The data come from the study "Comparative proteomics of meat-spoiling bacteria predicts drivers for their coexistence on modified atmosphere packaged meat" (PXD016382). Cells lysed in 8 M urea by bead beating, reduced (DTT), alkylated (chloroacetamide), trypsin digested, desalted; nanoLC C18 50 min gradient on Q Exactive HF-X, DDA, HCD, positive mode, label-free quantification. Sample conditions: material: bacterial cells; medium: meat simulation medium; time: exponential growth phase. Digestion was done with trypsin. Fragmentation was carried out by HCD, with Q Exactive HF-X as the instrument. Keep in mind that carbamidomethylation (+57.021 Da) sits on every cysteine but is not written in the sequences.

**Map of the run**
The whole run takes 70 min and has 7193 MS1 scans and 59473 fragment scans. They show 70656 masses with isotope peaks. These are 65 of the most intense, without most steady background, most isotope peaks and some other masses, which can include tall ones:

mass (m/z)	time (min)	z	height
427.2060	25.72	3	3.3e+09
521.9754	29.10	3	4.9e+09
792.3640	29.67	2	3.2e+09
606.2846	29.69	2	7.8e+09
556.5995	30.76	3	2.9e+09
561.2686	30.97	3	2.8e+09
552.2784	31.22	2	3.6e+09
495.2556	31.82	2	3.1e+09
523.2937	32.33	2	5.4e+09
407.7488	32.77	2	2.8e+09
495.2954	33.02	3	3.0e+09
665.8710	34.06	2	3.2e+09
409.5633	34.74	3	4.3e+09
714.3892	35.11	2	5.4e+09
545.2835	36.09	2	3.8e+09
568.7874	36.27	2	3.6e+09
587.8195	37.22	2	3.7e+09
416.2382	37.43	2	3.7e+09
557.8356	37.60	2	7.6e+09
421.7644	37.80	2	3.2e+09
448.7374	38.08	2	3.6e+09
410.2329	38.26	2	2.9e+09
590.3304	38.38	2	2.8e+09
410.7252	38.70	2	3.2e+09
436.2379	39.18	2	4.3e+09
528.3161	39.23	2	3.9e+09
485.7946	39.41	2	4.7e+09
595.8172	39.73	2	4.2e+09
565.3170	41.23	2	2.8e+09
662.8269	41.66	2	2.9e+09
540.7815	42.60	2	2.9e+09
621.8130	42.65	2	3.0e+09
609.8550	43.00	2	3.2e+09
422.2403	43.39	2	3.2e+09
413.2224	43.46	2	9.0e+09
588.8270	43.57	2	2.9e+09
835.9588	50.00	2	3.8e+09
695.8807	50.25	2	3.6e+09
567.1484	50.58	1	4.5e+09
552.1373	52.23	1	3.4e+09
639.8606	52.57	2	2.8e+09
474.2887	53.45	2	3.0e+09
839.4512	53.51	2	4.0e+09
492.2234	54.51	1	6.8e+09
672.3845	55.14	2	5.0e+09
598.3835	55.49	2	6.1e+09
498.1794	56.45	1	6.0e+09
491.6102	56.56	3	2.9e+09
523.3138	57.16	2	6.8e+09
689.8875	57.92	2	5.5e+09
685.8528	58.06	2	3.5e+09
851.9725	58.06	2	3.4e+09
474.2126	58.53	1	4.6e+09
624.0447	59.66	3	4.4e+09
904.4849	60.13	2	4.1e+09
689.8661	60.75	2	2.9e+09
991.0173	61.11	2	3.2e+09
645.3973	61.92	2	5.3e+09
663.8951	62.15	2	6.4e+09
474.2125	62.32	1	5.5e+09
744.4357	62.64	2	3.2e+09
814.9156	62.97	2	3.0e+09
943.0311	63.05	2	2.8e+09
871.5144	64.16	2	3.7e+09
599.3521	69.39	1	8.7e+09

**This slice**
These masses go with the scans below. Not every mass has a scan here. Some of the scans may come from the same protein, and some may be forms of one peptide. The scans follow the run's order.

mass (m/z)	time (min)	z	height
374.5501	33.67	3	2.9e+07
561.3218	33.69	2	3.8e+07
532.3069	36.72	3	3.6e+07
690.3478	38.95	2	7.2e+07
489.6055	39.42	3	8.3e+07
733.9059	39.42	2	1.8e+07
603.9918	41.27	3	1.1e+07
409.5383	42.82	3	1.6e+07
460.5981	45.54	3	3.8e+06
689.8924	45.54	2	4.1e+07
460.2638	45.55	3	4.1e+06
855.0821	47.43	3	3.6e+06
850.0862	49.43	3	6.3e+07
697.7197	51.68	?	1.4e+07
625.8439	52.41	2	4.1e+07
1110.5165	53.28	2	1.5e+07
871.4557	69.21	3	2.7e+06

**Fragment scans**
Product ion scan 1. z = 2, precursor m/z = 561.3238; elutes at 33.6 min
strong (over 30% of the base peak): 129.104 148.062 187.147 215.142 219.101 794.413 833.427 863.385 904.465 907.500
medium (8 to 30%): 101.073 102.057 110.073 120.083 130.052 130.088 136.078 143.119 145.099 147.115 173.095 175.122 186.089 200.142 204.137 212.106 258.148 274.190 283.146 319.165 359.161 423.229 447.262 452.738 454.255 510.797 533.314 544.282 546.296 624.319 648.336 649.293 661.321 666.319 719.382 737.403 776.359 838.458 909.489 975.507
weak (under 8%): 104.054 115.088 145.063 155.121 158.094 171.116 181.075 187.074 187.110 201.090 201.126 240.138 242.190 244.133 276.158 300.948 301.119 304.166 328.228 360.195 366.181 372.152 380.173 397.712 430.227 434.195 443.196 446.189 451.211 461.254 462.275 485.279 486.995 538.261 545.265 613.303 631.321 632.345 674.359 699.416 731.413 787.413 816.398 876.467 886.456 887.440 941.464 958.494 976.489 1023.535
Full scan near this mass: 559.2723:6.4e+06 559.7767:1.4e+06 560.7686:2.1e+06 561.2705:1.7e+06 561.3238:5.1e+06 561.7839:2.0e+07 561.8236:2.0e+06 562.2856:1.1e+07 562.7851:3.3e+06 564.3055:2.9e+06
Fragment assignments:
101.073,immonium Q
102.057,immonium E
120.083,immonium F
129.104,y1-H2O
130.088,y1-NH3
147.115,y1
187.147,a2
215.142,b2
258.148,y2-H2O
276.158,y2
328.228,b3
397.712,y6(2+)
423.229,y3
454.255,y7(2+)
485.279,internal-IKQD
510.797,y8(2+)
538.261,y4
649.293,y5-NH3
666.319,y5
699.416,b6
794.413,y6
907.500,y7
958.494,b8-NH3
Assignment: TLIKQDFEK
Estimated probability: 99%
From: Glutamyl-tRNA(Gln) amidotransferase subunit A (gatA, A0A5F0MIG2)
Likely interfering peptide: KYGLADANAAE, 2+, precursor 561.78. Ions: y1 148.062, y2 219.101, b4 462.275, b5 533.314, b7 719.382, b8 833.427, b9 904.465, b10 975.507

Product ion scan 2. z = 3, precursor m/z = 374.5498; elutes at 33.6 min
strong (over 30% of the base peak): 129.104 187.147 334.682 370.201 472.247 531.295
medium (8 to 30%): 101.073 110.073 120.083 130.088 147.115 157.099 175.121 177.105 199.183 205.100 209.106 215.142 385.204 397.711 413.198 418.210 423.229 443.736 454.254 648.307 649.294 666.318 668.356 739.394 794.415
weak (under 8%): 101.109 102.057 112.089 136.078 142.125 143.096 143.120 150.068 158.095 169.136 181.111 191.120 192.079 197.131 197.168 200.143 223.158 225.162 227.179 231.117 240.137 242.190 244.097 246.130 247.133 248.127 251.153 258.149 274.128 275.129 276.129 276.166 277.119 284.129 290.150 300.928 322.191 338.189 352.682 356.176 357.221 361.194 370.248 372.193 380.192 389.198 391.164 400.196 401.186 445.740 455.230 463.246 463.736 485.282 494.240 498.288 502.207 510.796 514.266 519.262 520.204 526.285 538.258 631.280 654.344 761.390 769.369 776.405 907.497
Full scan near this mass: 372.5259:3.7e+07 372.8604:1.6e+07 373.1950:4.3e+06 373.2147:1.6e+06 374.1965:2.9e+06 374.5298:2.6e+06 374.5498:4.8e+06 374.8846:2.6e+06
Same neutral mass as scan 1, in a different charge state and at about the same time. The peaks in common include scan 1's y3, y4, y5, y6, y6(2+), y7, y7(2+) and y8(2+).
Fragment assignments:
101.073,immonium Q
101.109,immonium K
102.057,immonium E
120.083,immonium F
129.104,y1-H2O
130.088,y1-NH3
147.115,y1
187.147,a2
197.131,b2-H2O
215.142,b2
258.149,y2-H2O
370.248,internal-IKQ
372.193,internal-KQD
389.198,y6-NH3(2+)
391.164,internal-QDF
397.711,y6(2+)
423.229,y3
445.740,y7-NH3(2+)
454.254,y7(2+)
485.282,internal-IKQD
510.796,y8(2+)
519.262,internal-KQDF
538.258,y4
648.307,y5-H2O
649.294,y5-NH3
666.318,y5
776.405,y6-H2O
794.415,y6
907.497,y7
Assignment: TLIKQDFEK
Estimated probability: 99%
From: Glutamyl-tRNA(Gln) amidotransferase subunit A (gatA, A0A5F0MIG2)

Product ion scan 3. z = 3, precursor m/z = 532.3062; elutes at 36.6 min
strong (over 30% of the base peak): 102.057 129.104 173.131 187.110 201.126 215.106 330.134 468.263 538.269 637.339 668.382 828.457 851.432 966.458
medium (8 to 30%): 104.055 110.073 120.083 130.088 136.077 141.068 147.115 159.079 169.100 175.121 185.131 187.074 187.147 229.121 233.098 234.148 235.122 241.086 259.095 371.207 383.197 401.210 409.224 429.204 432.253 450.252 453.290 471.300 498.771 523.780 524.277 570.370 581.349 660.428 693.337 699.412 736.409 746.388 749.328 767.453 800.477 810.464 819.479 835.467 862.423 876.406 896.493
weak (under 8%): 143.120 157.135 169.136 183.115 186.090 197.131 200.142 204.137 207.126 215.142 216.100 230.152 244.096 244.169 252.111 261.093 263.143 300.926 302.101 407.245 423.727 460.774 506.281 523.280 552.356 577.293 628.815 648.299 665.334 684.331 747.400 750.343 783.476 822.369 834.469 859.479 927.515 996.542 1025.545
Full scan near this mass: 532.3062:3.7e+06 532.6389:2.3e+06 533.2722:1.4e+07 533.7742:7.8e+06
Fragment assignments:
102.057,immonium E
110.073,immonium H
129.104,y1-H2O
130.088,y1-NH3
147.115,y1
234.148,y2
371.207,y3
401.210,internal-ATVE
450.252,y4-H2O
453.290,b5-H2O
468.263,y4
471.300,b5
552.356,b6-H2O
570.370,b6
581.349,y5
668.382,y6
699.412,b7
767.453,y7
828.457,b8
896.493,y8
996.542,b10-H2O
1025.545,y9
Assignment: KLGATVEEVSLPHSK
Estimated probability: 99%
From: Glutamyl-tRNA(Gln) amidotransferase subunit A (gatA, A0A5F0MIG2)
Likely interfering peptide: VDDVVEAYR, 2+, precursor 533.27. Ions: y1 175.121, b2 215.106, b3 330.134, y3 409.224, b4 429.204, y4 538.269, y5 637.339, y6 736.409, y7 851.432

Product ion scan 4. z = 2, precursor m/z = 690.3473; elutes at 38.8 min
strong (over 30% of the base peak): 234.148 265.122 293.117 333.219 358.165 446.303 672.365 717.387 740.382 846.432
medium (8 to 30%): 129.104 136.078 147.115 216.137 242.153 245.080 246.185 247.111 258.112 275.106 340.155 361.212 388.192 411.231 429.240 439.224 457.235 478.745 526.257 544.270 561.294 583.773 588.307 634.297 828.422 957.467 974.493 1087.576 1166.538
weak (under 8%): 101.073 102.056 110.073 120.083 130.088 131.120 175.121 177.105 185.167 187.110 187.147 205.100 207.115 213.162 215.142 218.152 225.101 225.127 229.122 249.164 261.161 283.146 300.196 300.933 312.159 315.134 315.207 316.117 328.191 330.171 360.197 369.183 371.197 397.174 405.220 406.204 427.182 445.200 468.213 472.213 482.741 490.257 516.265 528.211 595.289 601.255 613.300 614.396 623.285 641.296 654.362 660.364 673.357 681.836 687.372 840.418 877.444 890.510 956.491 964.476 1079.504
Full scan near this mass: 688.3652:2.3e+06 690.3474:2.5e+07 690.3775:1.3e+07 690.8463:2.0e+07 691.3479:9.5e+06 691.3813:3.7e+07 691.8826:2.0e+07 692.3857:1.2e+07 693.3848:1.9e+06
Fragment assignments:
101.073,immonium Q
102.056,a1
129.104,y1-H2O
130.088,y1-NH3
136.078,immonium Y
147.115,y1
246.185,y2
265.122,a2
275.106,b2-H2O
293.117,b2
315.134,internal-QEG
316.117,internal-AED
361.212,y3
371.197,internal-LQE
388.192,b3-H2O
405.220,internal-YLQ
406.204,b3
478.745,y9-H2O(2+)
490.257,y4
544.270,y5-NH3
561.294,y5
660.364,y6
681.836,precursor-NH3(2+)
717.387,y7
828.422,y8-H2O
846.432,y8
957.467,y9-NH3
974.493,y9
1087.576,y10
Assignment: EYLQEGVAEDVK
Estimated probability: 99%
From: Glutamyl-tRNA(Gln) amidotransferase subunit A (gatA, A0A5F0MIG2)

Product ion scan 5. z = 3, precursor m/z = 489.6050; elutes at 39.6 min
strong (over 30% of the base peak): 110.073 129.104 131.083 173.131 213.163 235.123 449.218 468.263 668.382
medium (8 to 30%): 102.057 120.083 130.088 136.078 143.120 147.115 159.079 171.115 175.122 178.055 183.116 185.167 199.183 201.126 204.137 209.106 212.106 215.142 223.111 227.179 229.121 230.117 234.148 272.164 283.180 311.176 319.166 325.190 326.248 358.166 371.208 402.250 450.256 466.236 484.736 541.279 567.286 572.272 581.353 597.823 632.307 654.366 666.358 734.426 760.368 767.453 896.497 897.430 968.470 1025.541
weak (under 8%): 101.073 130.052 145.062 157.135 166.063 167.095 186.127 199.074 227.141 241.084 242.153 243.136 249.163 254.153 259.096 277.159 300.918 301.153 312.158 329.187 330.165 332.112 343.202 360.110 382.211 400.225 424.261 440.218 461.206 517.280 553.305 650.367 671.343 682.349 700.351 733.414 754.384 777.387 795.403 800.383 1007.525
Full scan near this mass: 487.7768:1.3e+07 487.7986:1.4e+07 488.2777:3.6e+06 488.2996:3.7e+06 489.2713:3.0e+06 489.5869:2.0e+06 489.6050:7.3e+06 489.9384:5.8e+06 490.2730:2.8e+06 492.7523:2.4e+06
Compared with scan 3, this peptide measures about 128.10 Da lighter. The peaks in common include scan 3's y2, y3, y4, y5, y6, y7, y8 and y9. Shifted by that mass: scan 3's b5 to 343.202 (b4 here).
Fragment assignments:
102.057,immonium E
110.073,immonium H
129.104,y1-H2O
130.088,y1-NH3
143.120,a2
147.115,y1
171.115,b2
212.106,internal-GAT-H2O
230.117,internal-GAT
234.148,y2
242.153,b3
254.153,internal-ATV-H2O
272.164,internal-ATV
325.190,b4-H2O
329.187,internal-GATV
343.202,b4
358.166,internal-VEE
371.208,y3
424.261,b5-H2O
450.256,y4-H2O
468.263,y4
553.305,b6-H2O
581.353,y5
650.367,y6-H2O
668.382,y6
682.349,b7-H2O
767.453,y7
896.497,y8
1007.525,y9-H2O
1025.541,y9
Assignment: LGATVEEVSLPHSK
Estimated probability: 99%
From: Glutamyl-tRNA(Gln) amidotransferase subunit A (gatA, A0A5F0MIG2)

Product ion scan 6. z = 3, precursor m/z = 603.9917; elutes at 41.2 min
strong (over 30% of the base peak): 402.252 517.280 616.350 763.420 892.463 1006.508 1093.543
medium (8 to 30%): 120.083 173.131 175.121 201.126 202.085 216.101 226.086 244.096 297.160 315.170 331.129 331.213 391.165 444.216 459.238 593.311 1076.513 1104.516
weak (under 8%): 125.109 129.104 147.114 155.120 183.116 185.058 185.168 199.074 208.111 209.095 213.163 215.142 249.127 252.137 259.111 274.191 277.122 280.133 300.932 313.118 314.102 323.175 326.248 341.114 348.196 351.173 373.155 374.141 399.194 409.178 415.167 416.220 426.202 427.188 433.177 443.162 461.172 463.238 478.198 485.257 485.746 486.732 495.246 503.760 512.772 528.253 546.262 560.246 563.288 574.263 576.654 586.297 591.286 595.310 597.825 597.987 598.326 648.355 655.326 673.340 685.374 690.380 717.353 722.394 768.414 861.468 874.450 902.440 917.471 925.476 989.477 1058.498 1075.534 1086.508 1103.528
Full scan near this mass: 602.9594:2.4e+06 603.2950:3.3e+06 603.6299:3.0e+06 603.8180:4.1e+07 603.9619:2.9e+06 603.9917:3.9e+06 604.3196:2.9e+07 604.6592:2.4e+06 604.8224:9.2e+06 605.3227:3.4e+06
Fragment assignments:
120.083,immonium F
175.121,y1
208.111,b2-H2O
209.095,b2-NH3
280.133,b3-NH3
297.160,b3
351.173,b4-NH3
463.238,y8(2+)
512.772,y9(2+)
593.311,y5
597.825,y11(2+)
597.987,precursor-H2O(3+)
598.326,precursor-H2O(3+) iso1
648.355,y12(2+)
655.326,b7-H2O
673.340,b7
768.414,b8-H2O
861.468,y8-CH4SO
925.476,y8
Assignment: QPAAFTGIVGM(+15.99)KPTYGR
Estimated probability: 90%
From: Glutamyl-tRNA(Gln) amidotransferase subunit A (gatA, A0A5F0MIG2)
Likely interfering peptide: LSNEFVDAGVR, 2+, precursor 603.82. Ions: b2 201.126, y2 274.191, b3 315.170, y3 331.213, y4 402.252, b4 444.216, y5 517.280, b5 591.286, y6 616.350, y7 763.420, y8 892.463, y9 1006.508, y10 1093.543

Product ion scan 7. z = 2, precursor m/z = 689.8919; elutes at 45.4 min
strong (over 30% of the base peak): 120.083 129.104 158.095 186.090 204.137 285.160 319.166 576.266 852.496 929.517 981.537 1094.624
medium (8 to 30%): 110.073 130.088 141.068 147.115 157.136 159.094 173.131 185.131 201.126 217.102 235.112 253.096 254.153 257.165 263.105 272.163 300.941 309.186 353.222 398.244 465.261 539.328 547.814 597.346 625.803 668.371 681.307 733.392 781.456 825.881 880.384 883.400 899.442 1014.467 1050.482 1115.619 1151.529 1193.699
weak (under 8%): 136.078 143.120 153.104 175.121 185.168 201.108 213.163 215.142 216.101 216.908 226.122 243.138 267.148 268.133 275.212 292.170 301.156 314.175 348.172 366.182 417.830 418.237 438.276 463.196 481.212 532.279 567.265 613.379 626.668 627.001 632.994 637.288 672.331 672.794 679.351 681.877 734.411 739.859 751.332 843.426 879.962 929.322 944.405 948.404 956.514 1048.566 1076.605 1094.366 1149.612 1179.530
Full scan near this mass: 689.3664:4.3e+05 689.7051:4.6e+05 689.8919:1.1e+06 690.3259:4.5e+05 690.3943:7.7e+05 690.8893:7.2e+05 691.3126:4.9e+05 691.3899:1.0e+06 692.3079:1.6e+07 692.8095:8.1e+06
Fragment assignments:
129.104,y1-H2O
130.088,y1-NH3
136.078,immonium Y
147.115,y1
158.095,a2
186.090,b2
257.165,a3
267.148,b3-H2O
268.133,b3-NH3
275.212,y2
285.160,b3
314.175,internal-LEA
398.244,b4
418.237,y7-NH3(2+)
438.276,y3
539.328,y4
547.814,y9(2+)
597.346,y10(2+)
668.371,y5
781.456,y6
852.496,y7
981.537,y8
1076.605,y9-H2O
1094.624,y9
1193.699,y10
Assignment: NAVLEAIETYKK
Estimated probability: 99%
From: Glutamyl-tRNA(Gln) amidotransferase subunit A (gatA, A0A5F0MIG2)

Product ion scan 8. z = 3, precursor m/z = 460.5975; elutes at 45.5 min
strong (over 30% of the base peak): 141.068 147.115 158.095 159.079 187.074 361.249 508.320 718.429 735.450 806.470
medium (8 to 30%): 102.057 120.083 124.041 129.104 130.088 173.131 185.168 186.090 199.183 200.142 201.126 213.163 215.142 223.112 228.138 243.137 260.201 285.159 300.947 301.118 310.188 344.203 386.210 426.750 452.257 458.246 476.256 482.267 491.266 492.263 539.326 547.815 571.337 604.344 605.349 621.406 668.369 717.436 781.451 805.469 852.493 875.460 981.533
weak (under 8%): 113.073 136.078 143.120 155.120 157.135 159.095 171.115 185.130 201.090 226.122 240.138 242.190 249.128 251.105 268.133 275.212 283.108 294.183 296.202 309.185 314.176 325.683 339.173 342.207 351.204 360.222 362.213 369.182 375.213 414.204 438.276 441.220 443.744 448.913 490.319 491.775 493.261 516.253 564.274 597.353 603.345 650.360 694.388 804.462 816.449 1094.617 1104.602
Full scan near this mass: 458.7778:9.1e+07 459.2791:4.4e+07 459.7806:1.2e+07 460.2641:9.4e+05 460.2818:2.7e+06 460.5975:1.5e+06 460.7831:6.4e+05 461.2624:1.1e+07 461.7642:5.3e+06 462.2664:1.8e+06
Fragment assignments:
102.057,immonium E
129.104,y1-H2O
130.088,y1-NH3
136.078,immonium Y
147.115,y1
158.095,a2
186.090,b2
268.133,b3-NH3
275.212,y2
285.159,b3
314.176,internal-LEA
325.683,y5-H2O(2+)
342.207,internal-VLE
426.750,y7(2+)
438.276,y3
482.267,y8-H2O(2+)
539.326,y4
547.815,y9(2+)
597.353,y10(2+)
650.360,y5-H2O
668.369,y5
694.388,b7-NH3
781.451,y6
852.493,y7
981.533,y8
1094.617,y9
Assignment: NAVLEAIETYKK selected as M+1
Estimated probability: 99%
From: Glutamyl-tRNA(Gln) amidotransferase subunit A (gatA, A0A5F0MIG2)

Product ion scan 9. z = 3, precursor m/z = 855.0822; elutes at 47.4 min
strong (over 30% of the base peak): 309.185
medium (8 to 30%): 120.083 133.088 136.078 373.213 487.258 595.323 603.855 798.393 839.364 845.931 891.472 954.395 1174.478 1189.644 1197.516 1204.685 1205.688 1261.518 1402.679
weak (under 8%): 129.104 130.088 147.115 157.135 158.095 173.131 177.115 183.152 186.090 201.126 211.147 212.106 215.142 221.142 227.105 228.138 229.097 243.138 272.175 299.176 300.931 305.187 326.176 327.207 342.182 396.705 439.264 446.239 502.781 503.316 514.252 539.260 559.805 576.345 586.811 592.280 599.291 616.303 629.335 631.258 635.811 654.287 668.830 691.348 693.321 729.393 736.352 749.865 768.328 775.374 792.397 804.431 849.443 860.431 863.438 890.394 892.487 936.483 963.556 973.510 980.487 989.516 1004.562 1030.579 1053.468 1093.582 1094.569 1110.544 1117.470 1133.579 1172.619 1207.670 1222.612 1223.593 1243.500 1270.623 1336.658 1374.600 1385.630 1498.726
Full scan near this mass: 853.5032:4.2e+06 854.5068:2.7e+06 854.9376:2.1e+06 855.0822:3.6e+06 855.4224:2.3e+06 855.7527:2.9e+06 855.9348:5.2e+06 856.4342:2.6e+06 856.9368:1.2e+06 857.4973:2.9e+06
Fragment assignments:
129.104,y1-H2O
130.088,y1-NH3
136.078,immonium Y
147.115,y1
173.131,a2
201.126,b2
299.176,internal-LNA
305.187,y3
327.207,internal-VLN
396.705,b7(2+)
446.239,b8(2+)
502.781,b9(2+)
539.260,y5
559.805,b10(2+)
586.811,b11-NH3(2+)
595.323,b11(2+)
629.335,b6
631.258,y12(2+)
654.287,y6
768.328,y7
775.374,b7-NH3
792.397,b7
839.364,y8
890.394,y9-CH4SO
891.472,b8
954.395,y9
1004.562,b9
1053.468,y10-CH4SO
1117.470,y10
1172.619,b11-NH3
1174.478,y11
1189.644,b11
1197.516,y12-CH4SO
1243.500,y12-H2O
1261.518,y12
1374.600,y13
Assignment: TVKDNAYVLNAISGYDANDSM(+15.99)SAK
Estimated probability: 99%
From: Glutamyl-tRNA(Gln) amidotransferase subunit A (gatA, A0A5F0MIG2)
Likely interfering peptide: LPLDCHLMIENPEK, 2+, precursor 854.94. Ions: b2 211.147, y3 373.213, b4 439.264, y4 487.258, b5 599.291, y5 616.303, y6 729.393, b6 736.352, b7 849.443, y7 860.431, y8 973.510, b8 980.487, b10 1222.612, b11 1336.658, y11 1385.630, y12 1498.726

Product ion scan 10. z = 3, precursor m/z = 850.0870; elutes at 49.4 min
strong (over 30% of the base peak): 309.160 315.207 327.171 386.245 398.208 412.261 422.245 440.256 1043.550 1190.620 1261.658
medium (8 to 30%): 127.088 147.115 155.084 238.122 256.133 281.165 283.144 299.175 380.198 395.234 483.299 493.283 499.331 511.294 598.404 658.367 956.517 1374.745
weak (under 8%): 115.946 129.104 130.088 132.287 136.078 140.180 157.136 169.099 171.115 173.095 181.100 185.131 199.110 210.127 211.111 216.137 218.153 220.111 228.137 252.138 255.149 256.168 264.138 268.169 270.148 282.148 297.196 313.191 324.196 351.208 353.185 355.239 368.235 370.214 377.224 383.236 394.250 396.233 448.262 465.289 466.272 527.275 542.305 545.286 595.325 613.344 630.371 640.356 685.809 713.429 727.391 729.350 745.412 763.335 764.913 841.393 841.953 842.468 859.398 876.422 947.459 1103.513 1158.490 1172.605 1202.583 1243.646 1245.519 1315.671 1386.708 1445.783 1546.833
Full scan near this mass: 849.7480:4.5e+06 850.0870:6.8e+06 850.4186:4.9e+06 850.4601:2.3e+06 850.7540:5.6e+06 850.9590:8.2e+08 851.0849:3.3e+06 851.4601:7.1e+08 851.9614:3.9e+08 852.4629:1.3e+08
Fragment assignments:
129.104,y1-H2O
130.088,y1-NH3
136.078,immonium Y
147.115,y1
218.153,y2
595.325,b11(2+)
1158.490,y11
1172.605,b11-NH3
1245.519,y12
Assignment: TVKDNAYVLNAISGYDANDSMSAK selected as M+1
Estimated probability: 25%
Lower-ranked matches: TVKDNAYVLN(+0.98)AISGYDANDSMSAK, probability 5%; other, probability 70%
From: Glutamyl-tRNA(Gln) amidotransferase subunit A (gatA, A0A5F0MIG2), if the peptide is right

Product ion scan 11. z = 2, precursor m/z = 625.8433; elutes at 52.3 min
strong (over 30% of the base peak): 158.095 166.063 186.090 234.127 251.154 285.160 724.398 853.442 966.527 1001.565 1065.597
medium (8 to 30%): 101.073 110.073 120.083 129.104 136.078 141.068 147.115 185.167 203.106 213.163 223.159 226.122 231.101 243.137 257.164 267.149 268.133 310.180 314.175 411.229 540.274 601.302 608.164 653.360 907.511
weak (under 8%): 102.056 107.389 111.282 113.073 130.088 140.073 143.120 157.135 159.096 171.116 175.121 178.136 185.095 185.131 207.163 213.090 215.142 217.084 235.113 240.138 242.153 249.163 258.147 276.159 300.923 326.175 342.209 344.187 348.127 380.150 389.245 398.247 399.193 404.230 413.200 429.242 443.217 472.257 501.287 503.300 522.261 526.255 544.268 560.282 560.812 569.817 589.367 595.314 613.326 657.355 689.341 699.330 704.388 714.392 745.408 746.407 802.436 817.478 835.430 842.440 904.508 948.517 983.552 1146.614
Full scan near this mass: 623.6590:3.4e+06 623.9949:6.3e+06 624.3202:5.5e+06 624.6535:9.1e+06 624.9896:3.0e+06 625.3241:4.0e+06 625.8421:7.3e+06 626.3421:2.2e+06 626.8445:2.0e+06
Compared with scan 7, this peptide measures about 128.10 Da lighter. Recurring here: scan 7's b2, b3, b4 and y1. Shifted by that mass: that scan's y3 to 310.180 (y2 here), y4 to 411.229 (y3 here), y5 to 540.274 (y4 here), y6 to 653.360 (y5 here), y7 to 724.398 (y6 here).
Fragment assignments:
102.056,immonium E
129.104,y1-H2O
130.088,y1-NH3
136.078,immonium Y
143.120,internal-AV-CO
147.115,y1
157.135,internal-AI-CO
158.095,a2
159.096,a2 iso1
171.116,internal-AV
185.131,internal-AI
185.167,internal-VL-CO
186.090,b2
203.106,internal-ET-CO
213.090,internal-ET-H2O
213.163,internal-VL
215.142,internal-LE-CO
231.101,internal-ET
243.137,internal-LE
257.164,a3
267.149,b3-H2O
268.133,b3-NH3
285.160,b3
310.180,y2
314.175,internal-LEA
326.175,internal-IET-H2O
342.209,internal-VLE
344.187,internal-IET
398.247,b4
411.229,y3
443.217,internal-EAIE
522.261,y4-H2O
540.274,y4
653.360,y5
724.398,y6
835.430,y7-H2O
853.442,y7
948.517,y8-H2O
966.527,y8
1065.597,y9
Assignment: NAVLEAIETYK
Estimated probability: 99%
From: Glutamyl-tRNA(Gln) amidotransferase subunit A (gatA, A0A5F0MIG2)

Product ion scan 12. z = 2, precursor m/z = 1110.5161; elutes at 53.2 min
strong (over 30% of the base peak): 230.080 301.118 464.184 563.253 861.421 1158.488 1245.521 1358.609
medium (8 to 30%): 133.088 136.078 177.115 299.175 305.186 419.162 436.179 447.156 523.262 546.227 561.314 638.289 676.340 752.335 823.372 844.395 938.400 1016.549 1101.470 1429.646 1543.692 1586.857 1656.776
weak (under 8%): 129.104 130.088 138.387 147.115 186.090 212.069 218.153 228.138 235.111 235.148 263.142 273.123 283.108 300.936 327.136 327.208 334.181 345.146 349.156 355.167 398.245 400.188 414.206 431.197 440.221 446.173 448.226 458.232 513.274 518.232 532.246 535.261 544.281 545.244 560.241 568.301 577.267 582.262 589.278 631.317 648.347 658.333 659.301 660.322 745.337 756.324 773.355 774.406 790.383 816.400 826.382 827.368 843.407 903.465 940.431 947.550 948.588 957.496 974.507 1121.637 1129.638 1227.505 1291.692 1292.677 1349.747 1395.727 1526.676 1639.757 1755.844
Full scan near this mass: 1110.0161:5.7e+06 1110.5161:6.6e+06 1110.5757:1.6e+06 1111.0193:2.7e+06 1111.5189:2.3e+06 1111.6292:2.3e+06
Fragment assignments:
129.104,y1-H2O
130.088,y1-NH3
136.078,immonium Y
147.115,y1
186.090,internal-NA
212.069,b2-H2O
218.153,y2
228.138,internal-LN
230.080,b2
235.111,internal-AY
235.148,internal-YV-CO
263.142,internal-YV
273.123,a3
283.108,b3-H2O
299.175,internal-LNA
301.118,b3
305.186,y3
327.208,internal-VLN
334.181,internal-AYV
349.156,internal-NAY
398.245,internal-VLNA
446.173,b4-H2O
447.156,b4-NH3
448.226,internal-NAYV
464.184,b4
523.262,y5
535.261,a5
545.244,b5-H2O
546.227,b5-NH3
563.253,b5
638.289,y6
648.347,a6
658.333,b6-H2O
676.340,b6
752.335,y7
773.355,b7-NH3
790.383,b7
823.372,y8
843.407,b8-H2O
844.395,b8-NH3
861.421,b8
938.400,y9
974.507,b9
1101.470,y10
1158.488,y11
1227.505,y12-H2O
1245.521,y12
1358.609,y13
1429.646,y14
1526.676,y15-NH3
1543.692,y15
1639.757,y16-NH3
1656.776,y16
1755.844,y17
Assignment: DNAYVLNAISGYDANDSMSAK selected as M+1
Estimated probability: 99%
From: Glutamyl-tRNA(Gln) amidotransferase subunit A (gatA, A0A5F0MIG2)

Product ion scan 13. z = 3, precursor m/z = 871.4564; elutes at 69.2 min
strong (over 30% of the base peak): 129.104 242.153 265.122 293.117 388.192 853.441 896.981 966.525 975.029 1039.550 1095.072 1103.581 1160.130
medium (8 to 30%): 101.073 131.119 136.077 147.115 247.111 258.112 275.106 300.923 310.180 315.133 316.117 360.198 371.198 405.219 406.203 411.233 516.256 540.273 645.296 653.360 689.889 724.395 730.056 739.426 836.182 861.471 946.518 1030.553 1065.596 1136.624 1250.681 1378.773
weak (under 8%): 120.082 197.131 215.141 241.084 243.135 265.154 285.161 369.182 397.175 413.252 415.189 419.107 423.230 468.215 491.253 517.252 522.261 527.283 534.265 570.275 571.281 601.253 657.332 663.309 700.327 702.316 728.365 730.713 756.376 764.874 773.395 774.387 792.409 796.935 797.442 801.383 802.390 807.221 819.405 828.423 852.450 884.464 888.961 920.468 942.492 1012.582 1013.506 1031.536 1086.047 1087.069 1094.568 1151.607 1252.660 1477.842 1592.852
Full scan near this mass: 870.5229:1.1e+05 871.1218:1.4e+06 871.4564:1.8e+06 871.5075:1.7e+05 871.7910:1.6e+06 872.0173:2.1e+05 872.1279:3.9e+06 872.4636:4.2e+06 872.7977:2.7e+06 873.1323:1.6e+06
Fragment assignments:
101.073,immonium Q
129.104,y1-H2O
136.077,immonium Y
147.115,y1
215.141,internal-LE-CO
242.153,internal-LQ
243.135,internal-LE
258.112,internal-QE
265.122,a2
275.106,b2-H2O
285.161,internal-NAV
293.117,b2
310.180,y2
315.133,internal-QEG
316.117,internal-AED
371.198,internal-LQE
388.192,b3-H2O
405.219,internal-YLQ
406.203,b3
411.233,y3
415.189,internal-VAED
516.256,b4-H2O
522.261,y4-H2O
534.265,b4
540.273,y4
645.296,b5-H2O
653.360,y5
663.309,b5
689.889,y12(2+)
702.316,b6-H2O
724.395,y6
739.426,y13(2+)
764.874,b14-H2O(2+)
796.935,y14(2+)
797.442,y14(2+) iso1
801.383,b7-H2O
802.390,b7-H2O iso1
819.405,b7
852.450,y15-H2O(2+)
853.441,y7
861.471,y15(2+)
896.981,y16(2+)
946.518,y17(2+)
966.525,y8
975.029,y18(2+)
1030.553,y19-H2O(2+)
1039.550,y19(2+)
1065.596,y9
1094.568,y20-H2O(2+)
1095.072,y20-NH3(2+)
1103.581,y20(2+)
1136.624,y10
1151.607,y21-NH3(2+)
1160.130,y21(2+)
1250.681,y11
1378.773,y12
1477.842,y13
Assignment: EYLQEGVAEDVKNAVLEAIETYK selected as M+1
Estimated probability: 99%
From: Glutamyl-tRNA(Gln) amidotransferase subunit A (gatA, A0A5F0MIG2)

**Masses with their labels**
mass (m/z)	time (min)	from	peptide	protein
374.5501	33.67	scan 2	TLIKQDFEK	gatA
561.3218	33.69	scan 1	TLIKQDFEK	gatA
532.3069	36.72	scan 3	KLGATVEEVSLPHSK	gatA
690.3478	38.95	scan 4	EYLQEGVAEDVK	gatA
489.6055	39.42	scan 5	LGATVEEVSLPHSK	gatA
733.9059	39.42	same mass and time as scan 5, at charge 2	LGATVEEVSLPHSK	gatA
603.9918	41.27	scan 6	QPAAFTGIVGM(+15.99)KPTYGR	gatA
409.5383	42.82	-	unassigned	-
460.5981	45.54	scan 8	NAVLEAIETYKK selected as M+1	gatA
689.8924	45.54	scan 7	NAVLEAIETYKK	gatA
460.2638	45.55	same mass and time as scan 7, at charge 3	NAVLEAIETYKK	gatA
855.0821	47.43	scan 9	TVKDNAYVLNAISGYDANDSM(+15.99)SAK	gatA
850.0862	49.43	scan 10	TVKDNAYVLNAISGYDANDSMSAK selected as M+1 (only a guess)	gatA, if the peptide is right
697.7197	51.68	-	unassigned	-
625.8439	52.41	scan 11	NAVLEAIETYK	gatA
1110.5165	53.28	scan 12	DNAYVLNAISGYDANDSMSAK selected as M+1	gatA
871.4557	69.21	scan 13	EYLQEGVAEDVKNAVLEAIETYK selected as M+1	gatA

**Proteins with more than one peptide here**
- Scans 1, 2, 3, 4, 5, 6, 7, 8, 9, 11, 12 and 13: 10 peptides of Glutamyl-tRNA(Gln) amidotransferase subunit A (gatA, A0A5F0MIG2). These scans cover residues 179-195, 217-240, 264-301 and 381-389 of its 483 residues. Scan 10 may belong here too.